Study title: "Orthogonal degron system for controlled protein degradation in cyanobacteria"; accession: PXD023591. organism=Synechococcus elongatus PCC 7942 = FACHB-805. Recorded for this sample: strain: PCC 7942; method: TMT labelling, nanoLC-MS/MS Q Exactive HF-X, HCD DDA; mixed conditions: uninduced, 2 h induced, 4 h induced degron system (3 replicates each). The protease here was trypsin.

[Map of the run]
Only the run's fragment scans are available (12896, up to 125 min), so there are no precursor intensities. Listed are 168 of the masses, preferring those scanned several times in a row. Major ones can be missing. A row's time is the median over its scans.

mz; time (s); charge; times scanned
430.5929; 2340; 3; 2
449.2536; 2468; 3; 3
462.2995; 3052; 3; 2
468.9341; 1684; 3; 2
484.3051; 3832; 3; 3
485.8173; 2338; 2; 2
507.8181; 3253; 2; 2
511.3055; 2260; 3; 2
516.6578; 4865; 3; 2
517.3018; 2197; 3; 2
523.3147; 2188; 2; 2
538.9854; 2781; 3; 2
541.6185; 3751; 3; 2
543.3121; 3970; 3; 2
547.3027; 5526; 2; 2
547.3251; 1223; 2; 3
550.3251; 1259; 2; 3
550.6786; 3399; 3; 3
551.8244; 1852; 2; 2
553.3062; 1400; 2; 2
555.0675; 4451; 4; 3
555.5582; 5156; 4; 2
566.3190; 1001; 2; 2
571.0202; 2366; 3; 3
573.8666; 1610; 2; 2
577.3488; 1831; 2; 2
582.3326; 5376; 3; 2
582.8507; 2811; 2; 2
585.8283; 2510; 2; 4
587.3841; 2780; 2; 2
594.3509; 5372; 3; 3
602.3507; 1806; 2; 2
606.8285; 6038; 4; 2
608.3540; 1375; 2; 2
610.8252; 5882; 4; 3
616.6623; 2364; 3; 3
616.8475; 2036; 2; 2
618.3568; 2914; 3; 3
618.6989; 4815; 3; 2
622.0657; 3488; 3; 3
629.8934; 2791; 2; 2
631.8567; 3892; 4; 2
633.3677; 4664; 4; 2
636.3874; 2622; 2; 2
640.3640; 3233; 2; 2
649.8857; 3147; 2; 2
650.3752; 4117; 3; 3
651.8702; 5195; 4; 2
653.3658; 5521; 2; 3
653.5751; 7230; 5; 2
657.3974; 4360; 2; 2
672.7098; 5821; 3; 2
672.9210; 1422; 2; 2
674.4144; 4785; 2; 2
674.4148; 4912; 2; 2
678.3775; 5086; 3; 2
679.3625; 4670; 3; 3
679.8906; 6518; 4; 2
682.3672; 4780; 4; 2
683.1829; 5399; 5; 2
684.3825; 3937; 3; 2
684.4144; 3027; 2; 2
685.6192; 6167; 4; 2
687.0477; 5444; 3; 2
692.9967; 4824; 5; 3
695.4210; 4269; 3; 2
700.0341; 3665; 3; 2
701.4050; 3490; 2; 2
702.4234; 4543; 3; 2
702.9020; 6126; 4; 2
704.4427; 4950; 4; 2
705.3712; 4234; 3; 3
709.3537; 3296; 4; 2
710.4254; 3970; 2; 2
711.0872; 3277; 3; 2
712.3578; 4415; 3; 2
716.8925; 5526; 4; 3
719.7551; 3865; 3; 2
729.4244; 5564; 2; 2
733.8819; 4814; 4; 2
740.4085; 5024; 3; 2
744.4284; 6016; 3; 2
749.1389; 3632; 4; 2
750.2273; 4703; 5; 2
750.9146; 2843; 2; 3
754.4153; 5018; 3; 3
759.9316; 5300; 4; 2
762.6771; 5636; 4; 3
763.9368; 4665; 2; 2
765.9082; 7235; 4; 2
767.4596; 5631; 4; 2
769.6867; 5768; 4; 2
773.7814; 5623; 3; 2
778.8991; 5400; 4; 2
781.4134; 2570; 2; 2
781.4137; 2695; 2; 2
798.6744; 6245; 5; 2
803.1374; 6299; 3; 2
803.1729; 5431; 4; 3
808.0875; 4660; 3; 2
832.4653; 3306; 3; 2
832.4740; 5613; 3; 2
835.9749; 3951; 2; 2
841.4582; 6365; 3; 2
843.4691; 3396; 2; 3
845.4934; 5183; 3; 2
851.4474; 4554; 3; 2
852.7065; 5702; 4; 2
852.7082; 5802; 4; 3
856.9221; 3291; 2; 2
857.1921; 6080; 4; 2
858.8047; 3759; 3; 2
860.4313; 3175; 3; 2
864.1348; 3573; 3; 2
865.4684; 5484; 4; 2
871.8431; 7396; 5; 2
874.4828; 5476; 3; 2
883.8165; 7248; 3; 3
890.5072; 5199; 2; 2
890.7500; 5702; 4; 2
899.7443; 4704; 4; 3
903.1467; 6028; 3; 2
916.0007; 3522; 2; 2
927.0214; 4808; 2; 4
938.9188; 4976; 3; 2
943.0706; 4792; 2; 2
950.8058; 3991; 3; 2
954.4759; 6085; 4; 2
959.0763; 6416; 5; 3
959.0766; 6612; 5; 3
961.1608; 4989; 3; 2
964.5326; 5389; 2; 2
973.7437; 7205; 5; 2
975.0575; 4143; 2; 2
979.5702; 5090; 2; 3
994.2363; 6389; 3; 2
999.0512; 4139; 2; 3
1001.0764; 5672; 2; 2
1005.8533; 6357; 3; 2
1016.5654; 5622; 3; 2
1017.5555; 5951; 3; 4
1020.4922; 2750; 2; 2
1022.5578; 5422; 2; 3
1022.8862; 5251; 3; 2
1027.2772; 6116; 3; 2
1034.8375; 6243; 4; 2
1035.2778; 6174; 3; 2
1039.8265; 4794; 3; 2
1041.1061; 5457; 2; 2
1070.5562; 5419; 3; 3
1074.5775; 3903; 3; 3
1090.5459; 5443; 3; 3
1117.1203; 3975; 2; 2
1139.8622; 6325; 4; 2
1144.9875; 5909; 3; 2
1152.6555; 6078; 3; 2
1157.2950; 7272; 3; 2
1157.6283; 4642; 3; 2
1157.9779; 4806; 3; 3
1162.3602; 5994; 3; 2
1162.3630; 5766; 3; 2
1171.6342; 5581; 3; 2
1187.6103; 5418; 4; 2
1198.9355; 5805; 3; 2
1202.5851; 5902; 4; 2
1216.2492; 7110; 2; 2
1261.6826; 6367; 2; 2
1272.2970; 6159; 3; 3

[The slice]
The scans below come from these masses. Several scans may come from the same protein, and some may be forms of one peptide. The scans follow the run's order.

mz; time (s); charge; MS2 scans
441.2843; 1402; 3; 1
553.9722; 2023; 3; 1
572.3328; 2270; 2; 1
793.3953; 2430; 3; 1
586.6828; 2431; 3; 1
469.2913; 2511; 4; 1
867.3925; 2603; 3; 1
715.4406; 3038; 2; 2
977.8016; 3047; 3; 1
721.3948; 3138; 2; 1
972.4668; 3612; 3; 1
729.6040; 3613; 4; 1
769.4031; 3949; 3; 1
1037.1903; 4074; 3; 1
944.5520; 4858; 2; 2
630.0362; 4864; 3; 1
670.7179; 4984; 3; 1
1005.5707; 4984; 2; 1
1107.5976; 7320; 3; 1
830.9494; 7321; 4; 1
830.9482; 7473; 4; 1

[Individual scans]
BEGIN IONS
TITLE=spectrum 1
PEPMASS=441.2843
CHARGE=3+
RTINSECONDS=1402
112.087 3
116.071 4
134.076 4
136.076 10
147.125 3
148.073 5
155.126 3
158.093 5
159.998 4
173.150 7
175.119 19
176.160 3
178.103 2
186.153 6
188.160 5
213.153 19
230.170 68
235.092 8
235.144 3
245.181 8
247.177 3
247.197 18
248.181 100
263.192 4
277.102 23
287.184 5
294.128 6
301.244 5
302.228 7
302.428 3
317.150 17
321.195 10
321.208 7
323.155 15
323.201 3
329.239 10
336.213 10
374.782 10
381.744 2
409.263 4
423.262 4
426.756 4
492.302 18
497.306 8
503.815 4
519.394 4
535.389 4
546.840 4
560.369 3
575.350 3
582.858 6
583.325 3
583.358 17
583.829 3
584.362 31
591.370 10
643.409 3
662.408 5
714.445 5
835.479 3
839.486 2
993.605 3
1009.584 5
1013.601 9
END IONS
Sequence: (+229.16)-VYVAQK(+229.16)R - 99%
From: DNA-directed RNA polymerase subunit beta (rpoB, Q31N17)
Peak assignments: y1 (175.119); y6 (993.605); y6++ (497.306); b1 (329.239); b2 (492.302); b3 (591.370); b4 (662.408); y1-NH3 (158.093); y3-NH3 (643.409); y4-NH3 (714.445); a1 (301.244); immonium R-NH3 (112.087); immonium Y (136.076); cleaved tag (230.170)

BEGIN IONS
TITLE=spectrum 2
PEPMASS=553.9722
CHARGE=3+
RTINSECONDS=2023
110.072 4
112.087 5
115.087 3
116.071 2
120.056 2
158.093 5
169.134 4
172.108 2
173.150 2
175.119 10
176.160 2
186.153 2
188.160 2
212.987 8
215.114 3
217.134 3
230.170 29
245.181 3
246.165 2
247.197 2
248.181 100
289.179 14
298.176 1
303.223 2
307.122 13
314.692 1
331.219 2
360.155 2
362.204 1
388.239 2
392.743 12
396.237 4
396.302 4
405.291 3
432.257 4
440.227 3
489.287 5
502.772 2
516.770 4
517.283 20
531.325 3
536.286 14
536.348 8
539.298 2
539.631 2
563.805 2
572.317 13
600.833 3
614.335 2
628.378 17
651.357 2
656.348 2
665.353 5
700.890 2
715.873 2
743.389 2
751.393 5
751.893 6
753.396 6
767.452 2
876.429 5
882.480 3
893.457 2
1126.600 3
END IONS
Sequence: (+229.16)-TGEPFDRPVTVGR - 99%
From: DNA-directed RNA polymerase subunit beta (rpoB, Q31N17)
Peak assignments: y1 (175.119); y4 (432.257); y5 (531.325); y6 (628.378); y6++ (314.692); y7++ (392.743); y10++ (572.317); b1 (331.219); b2 (388.239); b3 (517.283); b4 (614.335); b6 (876.429); b7++ (516.770); b10++ (665.353); y1-NH3 (158.093); y2-NH3 (215.114); y7-NH3 (767.452); y8-NH3 (882.480); y10-NH3 (1126.600); y10-NH3++ (563.805); b10-H2O++ (656.348); a1 (303.223); a3 (489.287); int. PVT (298.176); int. PFD (360.155); immonium R-NH3 (112.087); cleaved tag (230.170)

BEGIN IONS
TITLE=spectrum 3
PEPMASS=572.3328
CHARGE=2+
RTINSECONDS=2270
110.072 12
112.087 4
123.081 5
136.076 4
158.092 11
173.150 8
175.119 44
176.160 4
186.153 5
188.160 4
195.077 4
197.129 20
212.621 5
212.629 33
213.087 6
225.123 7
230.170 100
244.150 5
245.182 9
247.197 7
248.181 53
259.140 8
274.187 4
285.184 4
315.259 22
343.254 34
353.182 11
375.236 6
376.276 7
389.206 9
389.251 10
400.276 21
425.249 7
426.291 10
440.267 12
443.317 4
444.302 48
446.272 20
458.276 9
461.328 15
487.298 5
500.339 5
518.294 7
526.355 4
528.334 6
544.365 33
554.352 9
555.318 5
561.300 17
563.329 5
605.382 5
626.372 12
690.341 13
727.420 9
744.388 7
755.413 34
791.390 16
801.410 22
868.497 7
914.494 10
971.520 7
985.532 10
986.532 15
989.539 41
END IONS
Sequence: (+229.16)-LGPEEITR - 99%
From: DNA-directed RNA polymerase subunit beta (rpoB, Q31N17)
Peak assignments: y1 (175.119); y3 (389.251); y4 (518.294); y6 (744.388); y7 (801.410); b1 (343.254); b2 (400.276); b4 (626.372); b5 (755.413); b6 (868.497); y1-NH3 (158.092); y2-NH3 (259.140); a1 (315.259); a5 (727.420); p-H2O++ (563.329); immonium R-NH3 (112.087); cleaved tag (230.170)

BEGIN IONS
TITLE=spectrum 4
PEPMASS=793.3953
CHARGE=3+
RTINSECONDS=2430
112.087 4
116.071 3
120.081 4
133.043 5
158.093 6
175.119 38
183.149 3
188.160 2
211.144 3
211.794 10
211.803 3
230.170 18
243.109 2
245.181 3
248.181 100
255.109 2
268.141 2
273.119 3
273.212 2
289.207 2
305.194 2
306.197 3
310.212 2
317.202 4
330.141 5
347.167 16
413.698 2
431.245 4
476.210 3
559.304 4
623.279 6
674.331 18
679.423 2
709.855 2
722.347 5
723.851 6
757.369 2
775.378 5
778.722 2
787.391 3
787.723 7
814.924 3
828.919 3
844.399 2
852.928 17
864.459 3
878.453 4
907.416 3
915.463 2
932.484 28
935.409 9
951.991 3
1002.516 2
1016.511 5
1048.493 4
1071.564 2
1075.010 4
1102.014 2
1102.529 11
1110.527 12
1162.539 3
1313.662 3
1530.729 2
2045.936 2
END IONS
Sequence: (+229.16)-SNQDTC(+57.02)LNQRPIVFEGDR - 99%
From: DNA-directed RNA polymerase subunit beta (rpoB, Q31N17)
Peak assignments: y1 (175.119); y3 (347.167); y4 (476.210); y5 (623.279); y6 (722.347); y8 (932.484); y14++ (852.928); b1 (317.202); b2 (431.245); b3 (559.304); b4 (674.331); b5 (775.378); b6 (935.409); b7 (1048.493); b8 (1162.539); b10++ (723.851); b12++ (828.919); b13++ (878.453); b14++ (951.991); b15++ (1016.511); b17++ (1102.529); y1-NH3 (158.093); y2-NH3 (273.119); y3-NH3 (330.141); y8-NH3 (915.463); y9-NH3 (1071.564); y11-NH3 (1313.662); b5-H2O (757.369); a1 (289.207); a6 (907.416); p-H2O+++ (787.391); p-NH3+++ (787.723); int. PI-CO (183.149); int. PI (211.144); int. NQ (243.109); int. PIV (310.212); immonium R-NH3 (112.087); immonium F (120.081); immonium C(cam) (133.043); cleaved tag (230.170)

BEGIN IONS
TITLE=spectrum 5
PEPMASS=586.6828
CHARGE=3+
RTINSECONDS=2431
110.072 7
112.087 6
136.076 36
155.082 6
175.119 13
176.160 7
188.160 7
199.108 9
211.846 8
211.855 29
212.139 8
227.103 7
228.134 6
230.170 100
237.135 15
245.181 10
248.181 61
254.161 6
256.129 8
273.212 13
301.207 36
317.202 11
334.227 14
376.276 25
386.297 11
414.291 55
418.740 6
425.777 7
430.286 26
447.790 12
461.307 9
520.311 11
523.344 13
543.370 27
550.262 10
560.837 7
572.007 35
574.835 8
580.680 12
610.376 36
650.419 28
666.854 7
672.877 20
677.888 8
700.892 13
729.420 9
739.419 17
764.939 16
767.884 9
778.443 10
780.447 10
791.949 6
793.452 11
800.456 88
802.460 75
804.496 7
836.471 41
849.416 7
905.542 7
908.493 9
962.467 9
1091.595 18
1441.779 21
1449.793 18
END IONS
Sequence: (+229.16)-AIPRPGTPESFK(+229.16) - 99%
From: DNA-directed RNA polymerase subunit beta (rpoB, Q31N17)
Peak assignments: y1 (376.276); y2 (523.344); y3 (610.376); y4 (739.419); y5 (836.471); y5++ (418.740); y8 (1091.595); y10++ (672.877); y11++ (729.420); b1 (301.207); b2 (414.291); b4++ (334.227); b9++ (574.835); b4-NH3 (650.419); b6-NH3 (804.496); b7-NH3 (905.542); a1 (273.212); a2 (386.297); p-H2O+++ (580.680); int. PGT (256.129); immonium R-NH3 (112.087); cleaved tag (230.170)

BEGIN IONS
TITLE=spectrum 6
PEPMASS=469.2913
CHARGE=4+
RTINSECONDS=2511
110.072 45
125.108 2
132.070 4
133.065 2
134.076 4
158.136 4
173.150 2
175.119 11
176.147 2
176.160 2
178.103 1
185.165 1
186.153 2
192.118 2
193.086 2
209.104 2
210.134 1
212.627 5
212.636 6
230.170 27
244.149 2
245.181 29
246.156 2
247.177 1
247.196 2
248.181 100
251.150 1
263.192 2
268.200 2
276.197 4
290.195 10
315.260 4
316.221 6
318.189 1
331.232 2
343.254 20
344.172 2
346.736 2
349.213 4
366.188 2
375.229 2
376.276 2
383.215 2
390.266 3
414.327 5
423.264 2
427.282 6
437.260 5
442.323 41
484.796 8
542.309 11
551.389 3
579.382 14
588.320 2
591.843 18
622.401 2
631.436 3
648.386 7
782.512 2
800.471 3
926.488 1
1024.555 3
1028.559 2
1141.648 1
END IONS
Sequence: (+229.16)-LVHLVDDK(+229.16)IHAR - 99%
From: DNA-directed RNA polymerase subunit beta (rpoB, Q31N17)
Peak assignments: y1 (175.119); y2 (246.156); y3 (383.215); y5++ (427.282); y6++ (484.796); y7++ (542.309); y8++ (591.843); y9++ (648.386); b1 (343.254); b2 (442.323); b3 (579.382); b3++ (290.195); b4++ (346.736); y3-NH3 (366.188); a1 (315.260); a2 (414.327); a3 (551.389); int. HA (209.104); int. HL (251.150); int. DDK(+229.16) (588.320); immonium H (110.072); cleaved tag (230.170)

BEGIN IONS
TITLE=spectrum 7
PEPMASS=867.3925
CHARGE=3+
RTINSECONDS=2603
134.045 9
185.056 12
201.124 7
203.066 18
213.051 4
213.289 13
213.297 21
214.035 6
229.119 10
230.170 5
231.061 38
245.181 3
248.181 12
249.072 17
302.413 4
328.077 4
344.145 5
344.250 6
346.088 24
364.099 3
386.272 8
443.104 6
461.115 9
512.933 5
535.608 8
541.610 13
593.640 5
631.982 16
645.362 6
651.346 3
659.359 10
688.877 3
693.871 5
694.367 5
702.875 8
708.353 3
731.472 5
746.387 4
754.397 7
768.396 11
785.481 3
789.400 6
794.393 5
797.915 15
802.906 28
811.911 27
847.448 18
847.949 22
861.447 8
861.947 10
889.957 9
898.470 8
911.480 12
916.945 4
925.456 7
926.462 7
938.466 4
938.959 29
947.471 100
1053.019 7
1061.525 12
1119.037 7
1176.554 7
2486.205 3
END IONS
Sequence: (+229.16)-RTPSRPTYESMSVGDIDDDDD - 99%
From: DNA-directed RNA polymerase subunit beta (rpoB, Q31N17)
Peak assignments: y1 (134.045); y2 (249.072); y3 (364.099); b1 (386.272); b9++ (659.359); b10++ (702.875); b11++ (768.396); b12++ (811.911); b13++ (861.447); b14++ (889.957); b15++ (947.471); b17++ (1061.525); b18++ (1119.037); b19++ (1176.554); y2-H2O (231.061); y3-H2O (346.088); y4-H2O (461.115); b10-H2O++ (693.871); b10-NH3++ (694.367); b12-H2O++ (802.906); b15-H2O++ (938.466); b15-NH3++ (938.959); b17-NH3++ (1053.019); int. DI-CO (201.124); int. DI (229.119); int. DID (344.145); cleaved tag (230.170); b13++ 13C (861.947)

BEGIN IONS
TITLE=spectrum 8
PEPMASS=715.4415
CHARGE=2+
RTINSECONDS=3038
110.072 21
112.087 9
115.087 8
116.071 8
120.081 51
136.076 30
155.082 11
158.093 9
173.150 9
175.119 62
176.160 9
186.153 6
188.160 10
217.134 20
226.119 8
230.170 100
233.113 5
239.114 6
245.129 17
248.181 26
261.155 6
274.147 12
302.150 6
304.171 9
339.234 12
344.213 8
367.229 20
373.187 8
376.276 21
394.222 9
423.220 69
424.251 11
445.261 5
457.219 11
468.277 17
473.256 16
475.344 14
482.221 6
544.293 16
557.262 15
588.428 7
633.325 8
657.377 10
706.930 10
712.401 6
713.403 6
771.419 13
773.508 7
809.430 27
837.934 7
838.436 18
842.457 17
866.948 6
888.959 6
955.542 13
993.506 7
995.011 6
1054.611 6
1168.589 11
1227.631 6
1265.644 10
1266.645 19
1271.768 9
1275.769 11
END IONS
Sequence: (+229.16)-NEALNAIVK(+229.16) - 99%
From: DNA-directed RNA polymerase subunit beta (rpoB, Q31N17)
Peak assignments: y1 (376.276); y2 (475.344); y3 (588.428); y5 (773.508); b1 (344.213); b2 (473.256); b3 (544.293); b4 (657.377); b5 (771.419); b6 (842.457); b7 (955.542); b8 (1054.611); a2 (445.261); p-NH3++ (706.930); cleaved tag (230.170)

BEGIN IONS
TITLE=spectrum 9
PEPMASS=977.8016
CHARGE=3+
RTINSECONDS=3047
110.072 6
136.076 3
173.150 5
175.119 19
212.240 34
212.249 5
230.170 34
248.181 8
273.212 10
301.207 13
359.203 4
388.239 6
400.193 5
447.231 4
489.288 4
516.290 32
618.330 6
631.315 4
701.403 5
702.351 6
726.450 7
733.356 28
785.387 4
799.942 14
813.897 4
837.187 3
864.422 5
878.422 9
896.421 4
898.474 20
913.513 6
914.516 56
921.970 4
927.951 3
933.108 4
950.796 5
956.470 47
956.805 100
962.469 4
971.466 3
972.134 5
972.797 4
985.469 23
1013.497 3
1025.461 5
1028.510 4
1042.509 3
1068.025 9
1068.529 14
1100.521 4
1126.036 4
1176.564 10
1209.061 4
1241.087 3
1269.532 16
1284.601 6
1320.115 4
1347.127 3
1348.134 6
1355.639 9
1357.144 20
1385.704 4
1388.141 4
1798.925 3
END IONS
Sequence: (+229.16)-ASTEDYEEDK(+229.16)EVDLM(+15.99)ADVNQR - 99%
From: DNA-directed RNA polymerase subunit beta (rpoB, Q31N17)
Peak assignments: y1 (175.119); y4 (516.290); y5 (631.315); y6 (702.351); y8 (962.469); y10 (1176.564); b1 (301.207); b2 (388.239); b3 (489.288); b4 (618.330); b5 (733.356); b6 (896.421); b7 (1025.461); b9 (1269.532); b10++ (813.897); b11++ (878.422); b12++ (927.951); b13++ (985.469); y3-NH3 (400.193); y7-CH4SO (785.387); y8-CH4SO (898.474); y9-CH4SO (1013.497); a1 (273.212); p-CH4SO+++ (956.470); p-NH3+++ (972.134); int. DK(+229.16)EV (701.403); immonium Y (136.076); cleaved tag (230.170); p-CH4SO+++ 13C (956.805)

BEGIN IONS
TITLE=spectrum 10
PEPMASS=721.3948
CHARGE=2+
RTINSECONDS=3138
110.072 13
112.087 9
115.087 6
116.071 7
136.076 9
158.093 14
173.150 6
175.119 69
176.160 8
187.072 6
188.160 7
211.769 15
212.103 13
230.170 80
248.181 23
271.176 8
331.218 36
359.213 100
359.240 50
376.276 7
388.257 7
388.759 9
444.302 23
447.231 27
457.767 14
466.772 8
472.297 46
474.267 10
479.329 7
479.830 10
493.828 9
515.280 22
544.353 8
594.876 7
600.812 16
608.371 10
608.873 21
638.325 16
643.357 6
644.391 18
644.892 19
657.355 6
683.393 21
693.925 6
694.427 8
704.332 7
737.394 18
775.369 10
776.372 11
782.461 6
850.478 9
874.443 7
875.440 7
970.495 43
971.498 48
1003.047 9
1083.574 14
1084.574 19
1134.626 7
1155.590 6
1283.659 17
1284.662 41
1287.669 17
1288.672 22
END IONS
Sequence: (+229.16)-EIPNVGEDALR - 99%
From: DNA-directed RNA polymerase subunit beta (rpoB, Q31N17)
Peak assignments: y1 (175.119); y3 (359.240); y4 (474.267); y9 (970.495); y10 (1083.574); b1 (359.213); b2 (472.297); b4 (683.393); b5 (782.461); y1-NH3 (158.093); y2-NH3 (271.176); a1 (331.218); a2 (444.302); immonium R-NH3 (112.087); cleaved tag (230.170); y9 13C (971.498); y10 13C (1084.574)
Probable co-eluting peptide: (+229.16)-SK(+229.16)TPLTEAVAAADSQGR (3+), giving y4 (447.231); y7 (704.332); y8 (775.369); y9 (874.443)

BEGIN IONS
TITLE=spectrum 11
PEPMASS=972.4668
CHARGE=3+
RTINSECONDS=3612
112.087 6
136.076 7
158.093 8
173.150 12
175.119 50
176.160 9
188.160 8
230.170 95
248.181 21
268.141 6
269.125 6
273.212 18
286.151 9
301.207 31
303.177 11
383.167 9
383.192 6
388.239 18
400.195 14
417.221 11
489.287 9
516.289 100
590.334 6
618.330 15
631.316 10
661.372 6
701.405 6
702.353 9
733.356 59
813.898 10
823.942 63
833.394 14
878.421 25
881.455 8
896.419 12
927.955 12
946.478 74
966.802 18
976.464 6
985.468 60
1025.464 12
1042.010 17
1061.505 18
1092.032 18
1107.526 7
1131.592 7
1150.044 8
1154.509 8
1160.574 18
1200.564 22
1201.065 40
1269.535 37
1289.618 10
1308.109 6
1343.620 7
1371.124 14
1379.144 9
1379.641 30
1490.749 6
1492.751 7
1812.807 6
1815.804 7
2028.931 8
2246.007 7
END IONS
Against scan 9, this peptide measures about 16.00 Da lighter. Recurring here: scan 9's b10++, b11++, b12++, b13++, y1, y4, y5 and y6. Shifted by that mass: that scan's y8 to 946.478, y10 to 1160.574.
Sequence: (+229.16)-ASTEDYEEDK(+229.16)EVDLMADVNQR - 99%
From: DNA-directed RNA polymerase subunit beta (rpoB, Q31N17)
Peak assignments: y1 (175.119); y2 (303.177); y3 (417.221); y4 (516.289); y5 (631.316); y6 (702.353); y7 (833.394); y8 (946.478); y9 (1061.505); y10 (1160.574); y11 (1289.618); y12++ (823.942); y13++ (881.455); y16++ (1092.032); y20++ (1308.109); b1 (301.207); b2 (388.239); b3 (489.287); b4 (618.330); b5 (733.356); b6 (896.419); b7 (1025.464); b8 (1154.509); b9 (1269.535); b10++ (813.898); b11++ (878.421); b12++ (927.955); b13++ (985.468); b14++ (1042.010); b15++ (1107.526); b17++ (1200.564); y1-NH3 (158.093); y2-NH3 (286.151); y3-NH3 (400.195); b13-H2O++ (976.464); a1 (273.212); a4 (590.334); p-NH3+++ (966.802); int. DK(+229.16)EV (701.405); immonium R-NH3 (112.087); immonium Y (136.076); cleaved tag (230.170); b17++ 13C (1201.065)

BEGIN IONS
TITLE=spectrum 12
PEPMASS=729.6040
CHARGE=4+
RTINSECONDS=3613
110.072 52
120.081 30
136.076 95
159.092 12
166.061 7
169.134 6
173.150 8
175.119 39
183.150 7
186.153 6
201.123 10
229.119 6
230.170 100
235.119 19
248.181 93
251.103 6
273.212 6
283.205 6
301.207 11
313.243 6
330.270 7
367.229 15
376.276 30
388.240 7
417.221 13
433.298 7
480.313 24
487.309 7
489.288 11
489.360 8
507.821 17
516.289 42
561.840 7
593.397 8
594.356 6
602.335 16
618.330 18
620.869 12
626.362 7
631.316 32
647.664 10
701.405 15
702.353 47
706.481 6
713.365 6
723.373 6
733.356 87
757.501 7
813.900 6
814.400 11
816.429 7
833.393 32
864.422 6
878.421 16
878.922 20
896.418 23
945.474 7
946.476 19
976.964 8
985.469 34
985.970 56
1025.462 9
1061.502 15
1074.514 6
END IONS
The same neutral mass as scan 11, at another charge and at about the same time. Recurring here: that scan's y1, y3, y4, y5, y6, y7, y8 and y9.
Sequence: (+229.16)-ASTEDYEEDK(+229.16)EVDLMADVNQR - 99%
From: DNA-directed RNA polymerase subunit beta (rpoB, Q31N17)
Peak assignments: y1 (175.119); y3 (417.221); y4 (516.289); y5 (631.316); y6 (702.353); y7 (833.393); y8 (946.476); y9 (1061.502); b1 (301.207); b2 (388.240); b3 (489.288); b4 (618.330); b5 (733.356); b6 (896.418); b7 (1025.462); b10++ (813.900); b11++ (878.421); b13++ (985.469); a1 (273.212); int. EV-CO (201.123); int. EV (229.119); int. K(+229.16)E (487.309); int. EDK(+229.16) (602.335); int. DK(+229.16)EV (701.405); immonium Y (136.076); cleaved tag (230.170); b10++ 13C (814.400); b11++ 13C (878.922); b13++ 13C (985.970)

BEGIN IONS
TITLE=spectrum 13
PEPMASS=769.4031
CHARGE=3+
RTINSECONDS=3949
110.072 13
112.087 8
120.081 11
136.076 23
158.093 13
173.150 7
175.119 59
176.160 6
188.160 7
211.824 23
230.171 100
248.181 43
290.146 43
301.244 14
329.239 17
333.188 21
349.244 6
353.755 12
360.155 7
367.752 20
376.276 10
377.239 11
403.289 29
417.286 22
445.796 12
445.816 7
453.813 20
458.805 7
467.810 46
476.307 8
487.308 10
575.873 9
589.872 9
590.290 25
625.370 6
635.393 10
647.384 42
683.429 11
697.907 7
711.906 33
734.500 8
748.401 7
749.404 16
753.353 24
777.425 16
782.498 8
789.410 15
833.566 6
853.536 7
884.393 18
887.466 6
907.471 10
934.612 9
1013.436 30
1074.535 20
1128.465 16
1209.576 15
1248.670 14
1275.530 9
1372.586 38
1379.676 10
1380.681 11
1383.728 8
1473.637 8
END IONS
Sequence: (+229.16)-FK(+229.16)VTPFDEMYGAEASR - 99%
From: DNA-directed RNA polymerase subunit beta (rpoB, Q31N17)
Peak assignments: y1 (175.119); y3 (333.188); y6 (590.290); y7 (753.353); y8 (884.393); y9 (1013.436); y10 (1128.465); y11 (1275.530); y12 (1372.586); y13 (1473.637); b1 (377.239); b2 (734.500); b2++ (367.752); b3 (833.566); b3++ (417.286); b4 (934.612); b4++ (467.810); b6++ (589.872); b7++ (647.384); b8++ (711.906); b9++ (777.425); b11++ (887.466); y1-NH3 (158.093); b4-H2O++ (458.805); a1 (349.244); int. PFD (360.155); immonium R-NH3 (112.087); immonium F (120.081); immonium Y (136.076); cleaved tag (230.171)

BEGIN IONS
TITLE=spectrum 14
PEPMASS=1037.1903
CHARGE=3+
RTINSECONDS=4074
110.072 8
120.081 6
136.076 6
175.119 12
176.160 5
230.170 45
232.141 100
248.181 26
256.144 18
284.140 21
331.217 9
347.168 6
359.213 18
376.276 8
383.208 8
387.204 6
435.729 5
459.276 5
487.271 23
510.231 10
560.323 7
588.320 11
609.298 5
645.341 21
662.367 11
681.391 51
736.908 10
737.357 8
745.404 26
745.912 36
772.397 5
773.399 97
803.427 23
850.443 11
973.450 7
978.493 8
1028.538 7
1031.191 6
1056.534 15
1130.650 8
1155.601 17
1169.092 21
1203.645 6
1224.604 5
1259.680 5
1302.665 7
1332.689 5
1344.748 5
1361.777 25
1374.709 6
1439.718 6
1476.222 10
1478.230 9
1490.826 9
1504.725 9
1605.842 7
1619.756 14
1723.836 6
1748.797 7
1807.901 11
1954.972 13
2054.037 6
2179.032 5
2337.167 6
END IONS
Sequence: (+229.16)-EQTGQPWVFSDDEPGK(+229.16)IQVYDGR - 99%
From: DNA-directed RNA polymerase subunit beta (rpoB, Q31N17)
Peak assignments: y1 (175.119); y2 (232.141); y3 (347.168); y4 (510.231); y5 (609.298); y6 (737.357); y7 (850.443); y10 (1361.777); y10++ (681.391); y11 (1490.826); y11++ (745.912); y12 (1605.842); y12++ (803.427); y14 (1807.901); y15 (1954.972); y16 (2054.037); y18 (2337.167); y18++ (1169.092); b1 (359.213); b2 (487.271); b3 (588.320); b4 (645.341); b5 (773.399); b7 (1056.534); b8 (1155.601); b9 (1302.665); b11 (1504.725); b12 (1619.756); b13 (1748.797); b21++ (1439.718); y10-NH3 (1344.748); y11-H2O++ (736.908); y19-NH3++ (1224.604); a1 (331.217); a2 (459.276); a3 (560.323); a5 (745.404); a7 (1028.538); p-H2O+++ (1031.191); int. PW-CO (256.144); int. PW (284.140); int. PWV (383.208); immonium F (120.081); immonium Y (136.076); cleaved tag (230.170)

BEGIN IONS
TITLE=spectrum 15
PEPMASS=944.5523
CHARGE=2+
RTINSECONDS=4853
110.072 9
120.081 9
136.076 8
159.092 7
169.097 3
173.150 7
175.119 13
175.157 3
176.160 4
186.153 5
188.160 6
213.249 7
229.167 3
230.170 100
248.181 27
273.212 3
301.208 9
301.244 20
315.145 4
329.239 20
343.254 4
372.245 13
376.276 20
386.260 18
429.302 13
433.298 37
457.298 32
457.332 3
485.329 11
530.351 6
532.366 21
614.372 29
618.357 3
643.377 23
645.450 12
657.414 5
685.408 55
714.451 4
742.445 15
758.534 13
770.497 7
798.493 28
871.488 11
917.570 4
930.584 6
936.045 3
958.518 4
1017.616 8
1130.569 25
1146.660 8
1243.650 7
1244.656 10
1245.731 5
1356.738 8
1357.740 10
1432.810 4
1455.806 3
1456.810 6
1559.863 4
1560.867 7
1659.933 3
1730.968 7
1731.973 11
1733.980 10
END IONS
Sequence: (+229.16)-VGAWVESGDILVGK(+229.16) - 99%
From: DNA-directed RNA polymerase subunit beta (rpoB, Q31N17)
Peak assignments: y1 (376.276); y2 (433.298); y3 (532.366); y4 (645.450); y5 (758.534); y7 (930.584); y8 (1017.616); y9 (1146.660); y10 (1245.731); y13 (1559.863); b1 (329.239); b2 (386.260); b3 (457.298); b4 (643.377); b5 (742.445); b6 (871.488); b7 (958.518); b9 (1130.569); b10 (1243.650); b11 (1356.738); b12 (1455.806); a1 (301.244); a3 (429.302); a5 (714.451); p-NH3++ (936.045); int. GAW (315.145); immonium W (159.092); cleaved tag (230.170); b11 13C (1357.740); y13 13C (1560.867)

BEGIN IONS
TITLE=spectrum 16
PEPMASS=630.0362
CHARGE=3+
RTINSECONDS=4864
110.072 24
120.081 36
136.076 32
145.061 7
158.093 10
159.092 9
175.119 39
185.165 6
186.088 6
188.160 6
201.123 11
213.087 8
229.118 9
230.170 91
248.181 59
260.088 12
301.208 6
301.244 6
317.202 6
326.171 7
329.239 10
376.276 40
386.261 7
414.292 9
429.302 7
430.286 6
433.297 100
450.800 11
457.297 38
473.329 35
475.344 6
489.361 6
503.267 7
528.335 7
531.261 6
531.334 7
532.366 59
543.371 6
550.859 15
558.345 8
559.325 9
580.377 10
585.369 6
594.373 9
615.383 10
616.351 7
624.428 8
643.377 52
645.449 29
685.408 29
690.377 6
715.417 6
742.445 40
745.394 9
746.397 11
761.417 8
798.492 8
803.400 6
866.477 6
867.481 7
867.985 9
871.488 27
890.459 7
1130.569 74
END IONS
The same neutral mass as scan 15, at another charge and at about the same time. Recurring here: scan 15's b4, b5, b6, b9, y1, y2, y3 and y4.
Sequence: (+229.16)-VGAWVESGDILVGK(+229.16) - 99%
From: DNA-directed RNA polymerase subunit beta (rpoB, Q31N17)
Peak assignments: y1 (376.276); y2 (433.297); y3 (532.366); y4 (645.449); b1 (329.239); b2 (386.261); b3 (457.297); b4 (643.377); b5 (742.445); b6 (871.488); b9 (1130.569); a1 (301.244); a3 (429.302); a4 (615.383); int. SG (145.061); int. VE-CO (201.123); int. VE (229.118); int. SGD (260.088); immonium W (159.092); cleaved tag (230.170)

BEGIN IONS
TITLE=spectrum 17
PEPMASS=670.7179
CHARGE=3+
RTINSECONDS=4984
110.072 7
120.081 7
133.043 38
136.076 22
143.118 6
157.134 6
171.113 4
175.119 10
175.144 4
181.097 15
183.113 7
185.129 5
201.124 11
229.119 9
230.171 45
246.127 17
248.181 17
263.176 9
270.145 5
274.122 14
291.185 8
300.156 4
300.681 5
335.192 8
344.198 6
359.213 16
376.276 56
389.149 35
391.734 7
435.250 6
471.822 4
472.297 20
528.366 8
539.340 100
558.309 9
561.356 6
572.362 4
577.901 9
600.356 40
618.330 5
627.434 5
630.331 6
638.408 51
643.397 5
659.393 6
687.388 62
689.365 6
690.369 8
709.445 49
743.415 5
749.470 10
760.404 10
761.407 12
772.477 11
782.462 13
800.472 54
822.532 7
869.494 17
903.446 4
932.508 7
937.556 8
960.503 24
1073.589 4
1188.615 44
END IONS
Sequence: (+229.16)-ELQSLC(+57.02)LDIAVYK(+229.16) - 99%
From: DNA-directed RNA polymerase subunit beta (rpoB, Q31N17)
Peak assignments: y1 (376.276); y2 (539.340); y3 (638.408); y4 (709.445); y5 (822.532); y6 (937.556); b1 (359.213); b2 (472.297); b3 (600.356); b4 (687.388); b5 (800.472); b6 (960.503); b7 (1073.589); b8 (1188.615); y11-NH3++ (761.407); b5-H2O (782.462); a3 (572.362); a4 (659.393); a5 (772.477); a6 (932.508); int. AV-CO (143.118); int. IA-CO (157.134); int. AV (171.113); int. SL-H2O (183.113); int. IA (185.129); int. SL (201.124); int. LD (229.119); int. LC(+57.02)-CO (246.127); int. LC(+57.02) (274.122); int. DIA (300.156); int. C(+57.02)LD (389.149); immonium C(cam) (133.043); immonium Y (136.076); cleaved tag (230.171)

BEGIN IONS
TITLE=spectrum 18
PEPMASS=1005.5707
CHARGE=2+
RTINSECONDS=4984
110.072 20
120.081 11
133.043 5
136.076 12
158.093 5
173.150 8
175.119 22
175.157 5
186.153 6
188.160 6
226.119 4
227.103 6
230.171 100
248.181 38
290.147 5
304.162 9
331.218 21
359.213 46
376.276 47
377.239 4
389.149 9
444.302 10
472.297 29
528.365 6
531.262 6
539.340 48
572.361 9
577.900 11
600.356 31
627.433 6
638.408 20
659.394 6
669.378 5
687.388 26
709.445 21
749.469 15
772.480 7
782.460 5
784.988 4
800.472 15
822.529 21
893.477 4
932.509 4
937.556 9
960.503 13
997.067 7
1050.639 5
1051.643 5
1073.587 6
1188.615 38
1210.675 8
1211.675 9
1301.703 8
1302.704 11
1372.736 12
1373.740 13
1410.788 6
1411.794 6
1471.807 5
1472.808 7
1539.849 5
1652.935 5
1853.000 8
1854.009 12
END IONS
The same neutral mass as scan 17, in a different charge state and at about the same time. Shared peaks include scan 17's b7, b8, y1, y2, y3, y4, y5 and y6.
Sequence: (+229.16)-ELQSLC(+57.02)LDIAVYK(+229.16) - 99%
From: DNA-directed RNA polymerase subunit beta (rpoB, Q31N17)
Peak assignments: y1 (376.276); y2 (539.340); y3 (638.408); y4 (709.445); y5 (822.529); y6 (937.556); y7 (1050.639); y8 (1210.675); y10 (1410.788); b1 (359.213); b2 (472.297); b3 (600.356); b4 (687.388); b5 (800.472); b6 (960.503); b7 (1073.587); b8 (1188.615); b9 (1301.703); b10 (1372.736); b11 (1471.807); b4-H2O (669.378); b5-H2O (782.460); a1 (331.218); a2 (444.302); a3 (572.361); a4 (659.394); a5 (772.480); a6 (932.509); p-NH3++ (997.067); int. C(+57.02)LD (389.149); immonium C(cam) (133.043); immonium Y (136.076); cleaved tag (230.171); y7 13C (1051.643); y8 13C (1211.675); b9 13C (1302.704); b10 13C (1373.740); y10 13C (1411.794); b11 13C (1472.808)

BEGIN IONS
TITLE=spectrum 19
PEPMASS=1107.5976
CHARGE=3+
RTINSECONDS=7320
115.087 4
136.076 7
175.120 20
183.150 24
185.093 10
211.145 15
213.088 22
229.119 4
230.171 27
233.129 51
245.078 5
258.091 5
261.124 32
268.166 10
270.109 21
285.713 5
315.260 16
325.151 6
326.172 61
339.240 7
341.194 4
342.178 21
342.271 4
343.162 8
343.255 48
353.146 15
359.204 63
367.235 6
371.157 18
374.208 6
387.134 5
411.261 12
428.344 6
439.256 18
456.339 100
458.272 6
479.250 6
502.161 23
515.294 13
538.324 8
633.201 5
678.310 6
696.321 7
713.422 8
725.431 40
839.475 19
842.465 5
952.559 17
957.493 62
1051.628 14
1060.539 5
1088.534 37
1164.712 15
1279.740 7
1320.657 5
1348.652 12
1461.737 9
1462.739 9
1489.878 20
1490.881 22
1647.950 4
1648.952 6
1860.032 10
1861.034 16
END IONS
Sequence: (+229.16)-ILPC(+57.02)EDMPYLPDGTPLDIVLNPLGVPSR - 90%
From: DNA-directed RNA polymerase subunit beta (rpoB, Q31N17)
Peak assignments: y1 (175.120); y3 (359.204); y4 (458.272); y5 (515.294); y7 (725.431); y8 (839.475); y9 (952.559); y10 (1051.628); y11 (1164.712); y12 (1279.740); y14 (1489.878); y16 (1647.950); y18 (1860.032); b1 (343.255); b2 (456.339); b4 (713.422); b5 (842.465); b6 (957.493); b7 (1088.534); b9 (1348.652); b10 (1461.737); y3-H2O (341.194); y3-NH3 (342.178); a1 (315.260); a2 (428.344); a7 (1060.539); a9 (1320.657); int. LP-CO (183.150); int. PS (185.093); int. LP (211.145); int. PD (213.088); int. LD (229.119); int. PY-CO (233.129); int. ED (245.078); int. PC(+57.02) (258.091); int. PY (261.124); int. PLG (268.166); int. PDG (270.109); int. LPD (326.172); int. PLGV (367.235); int. PDGT (371.157); int. PYL (374.208); int. PC(+57.02)E (387.134); int. PLDI (439.256); int. PC(+57.02)ED (502.161); int. PLDIV (538.324); int. PC(+57.02)EDM (633.201); immonium Y (136.076); cleaved tag (230.171); b10 13C (1462.739); y14 13C (1490.881); y16 13C (1648.952); y18 13C (1861.034)

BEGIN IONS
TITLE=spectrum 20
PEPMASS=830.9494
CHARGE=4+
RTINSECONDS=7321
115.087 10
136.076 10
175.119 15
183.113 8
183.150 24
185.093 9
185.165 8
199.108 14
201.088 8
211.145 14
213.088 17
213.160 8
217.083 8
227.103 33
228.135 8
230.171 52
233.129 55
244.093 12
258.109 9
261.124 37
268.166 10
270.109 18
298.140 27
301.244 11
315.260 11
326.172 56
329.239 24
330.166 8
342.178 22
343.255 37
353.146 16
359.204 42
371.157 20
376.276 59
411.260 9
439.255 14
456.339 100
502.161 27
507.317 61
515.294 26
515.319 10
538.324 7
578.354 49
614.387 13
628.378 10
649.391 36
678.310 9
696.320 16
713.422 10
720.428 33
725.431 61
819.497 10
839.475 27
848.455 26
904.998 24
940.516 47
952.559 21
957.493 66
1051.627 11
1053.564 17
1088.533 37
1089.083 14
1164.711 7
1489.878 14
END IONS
The same neutral mass as scan 19, at another charge and at about the same time. Shared peaks include scan 19's y3, y5, y7, y8, y9, y10, y11 and y14.
Sequence: (+229.16)-ILPC(+57.02)EDMPYLPDGTPLDIVLNPLGVPSR - 90%
From: DNA-directed RNA polymerase subunit beta (rpoB, Q31N17)
Peak assignments: y1 (175.119); y3 (359.204); y5 (515.294); y6 (628.378); y7 (725.431); y8 (839.475); y9 (952.559); y10 (1051.627); y11 (1164.711); y14 (1489.878); b1 (343.255); b2 (456.339); b4 (713.422); b6 (957.493); b7 (1088.533); y3-NH3 (342.178); a1 (315.260); int. PLG (268.166); int. PDG (270.109); int. LPD (326.172); int. PDGT (371.157); int. PLDI (439.255); int. PC(+57.02)ED (502.161); int. PLDIV (538.324); immonium Y (136.076); cleaved tag (230.171)
Probable co-eluting peptide: (+229.16)-VWVSGNQEPLRAEIAPEALNEGAEVLSELVAAAMK(+229.16) (5+), giving y1 (376.276); y2 (507.317); b2 (515.319); y3 (578.354); b3 (614.387); y4 (649.391); y5 (720.428); y6 (819.497)

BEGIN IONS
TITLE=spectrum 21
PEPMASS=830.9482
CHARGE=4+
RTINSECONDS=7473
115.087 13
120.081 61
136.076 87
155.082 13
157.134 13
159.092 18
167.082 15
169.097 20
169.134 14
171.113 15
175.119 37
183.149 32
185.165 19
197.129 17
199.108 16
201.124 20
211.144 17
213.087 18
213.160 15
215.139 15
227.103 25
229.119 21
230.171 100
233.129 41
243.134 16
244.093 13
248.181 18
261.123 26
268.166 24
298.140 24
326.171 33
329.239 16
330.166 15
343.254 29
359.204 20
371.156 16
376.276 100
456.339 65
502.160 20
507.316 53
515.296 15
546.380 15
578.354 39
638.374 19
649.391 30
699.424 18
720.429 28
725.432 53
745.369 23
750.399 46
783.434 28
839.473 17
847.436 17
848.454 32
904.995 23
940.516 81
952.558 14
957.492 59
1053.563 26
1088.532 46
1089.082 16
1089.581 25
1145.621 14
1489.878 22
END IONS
Same precursor as scan 20, but 3 min later. Shared peaks include scan 20's b7, y1, y3, y5, y7, y8, y9 and y14.
Sequence: (+229.16)-ILPC(+57.02)EDMPYLPDGTPLDIVLNPLGVPSR - 90%
From: DNA-directed RNA polymerase subunit beta (rpoB, Q31N17)
Peak assignments: y1 (175.119); y3 (359.204); y5 (515.296); y7 (725.432); y8 (839.473); y9 (952.558); y14 (1489.878); b1 (343.254); b2 (456.339); b6 (957.492); b7 (1088.532); int. PLG (268.166); int. LPD (326.171); int. PDGT (371.156); int. PC(+57.02)ED (502.160); immonium Y (136.076); cleaved tag (230.171)

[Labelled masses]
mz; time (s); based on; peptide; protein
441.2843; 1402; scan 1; (+229.16)-VYVAQK(+229.16)R; rpoB
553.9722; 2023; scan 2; (+229.16)-TGEPFDRPVTVGR; rpoB
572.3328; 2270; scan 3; (+229.16)-LGPEEITR; rpoB
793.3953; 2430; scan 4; (+229.16)-SNQDTC(+57.02)LNQRPIVFEGDR; rpoB
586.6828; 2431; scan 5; (+229.16)-AIPRPGTPESFK(+229.16); rpoB
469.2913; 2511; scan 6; (+229.16)-LVHLVDDK(+229.16)IHAR; rpoB
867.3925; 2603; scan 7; (+229.16)-RTPSRPTYESMSVGDIDDDDD; rpoB
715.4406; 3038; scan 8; (+229.16)-NEALNAIVK(+229.16); rpoB
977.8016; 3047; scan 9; (+229.16)-ASTEDYEEDK(+229.16)EVDLM(+15.99)ADVNQR; rpoB
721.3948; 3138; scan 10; (+229.16)-EIPNVGEDALR; rpoB
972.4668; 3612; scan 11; (+229.16)-ASTEDYEEDK(+229.16)EVDLMADVNQR; rpoB
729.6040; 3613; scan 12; (+229.16)-ASTEDYEEDK(+229.16)EVDLMADVNQR; rpoB
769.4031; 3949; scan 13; (+229.16)-FK(+229.16)VTPFDEMYGAEASR; rpoB
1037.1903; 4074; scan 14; (+229.16)-EQTGQPWVFSDDEPGK(+229.16)IQVYDGR; rpoB
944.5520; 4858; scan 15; (+229.16)-VGAWVESGDILVGK(+229.16); rpoB
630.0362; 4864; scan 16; (+229.16)-VGAWVESGDILVGK(+229.16); rpoB
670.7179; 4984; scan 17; (+229.16)-ELQSLC(+57.02)LDIAVYK(+229.16); rpoB
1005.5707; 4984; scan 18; (+229.16)-ELQSLC(+57.02)LDIAVYK(+229.16); rpoB
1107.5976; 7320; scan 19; (+229.16)-ILPC(+57.02)EDMPYLPDGTPLDIVLNPLGVPSR; rpoB
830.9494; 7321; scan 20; (+229.16)-ILPC(+57.02)EDMPYLPDGTPLDIVLNPLGVPSR; rpoB
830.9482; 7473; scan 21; (+229.16)-ILPC(+57.02)EDMPYLPDGTPLDIVLNPLGVPSR; rpoB

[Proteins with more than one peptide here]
- Scans 1, 2, 3, 4, 5, 6, 7, 8, 9, 10, 11, 12, 13, 14, 15, 16, 17, 18, 19, 20 and 21: 15 peptides of DNA-directed RNA polymerase subunit beta (rpoB, Q31N17). These scans cover residues 615-632, 701-719, 729-742, 808-814, 835-862, 884-899, 911-946, 952-963, 1019-1027, 1030-1041 and 1046-1100 of its 1100 residues.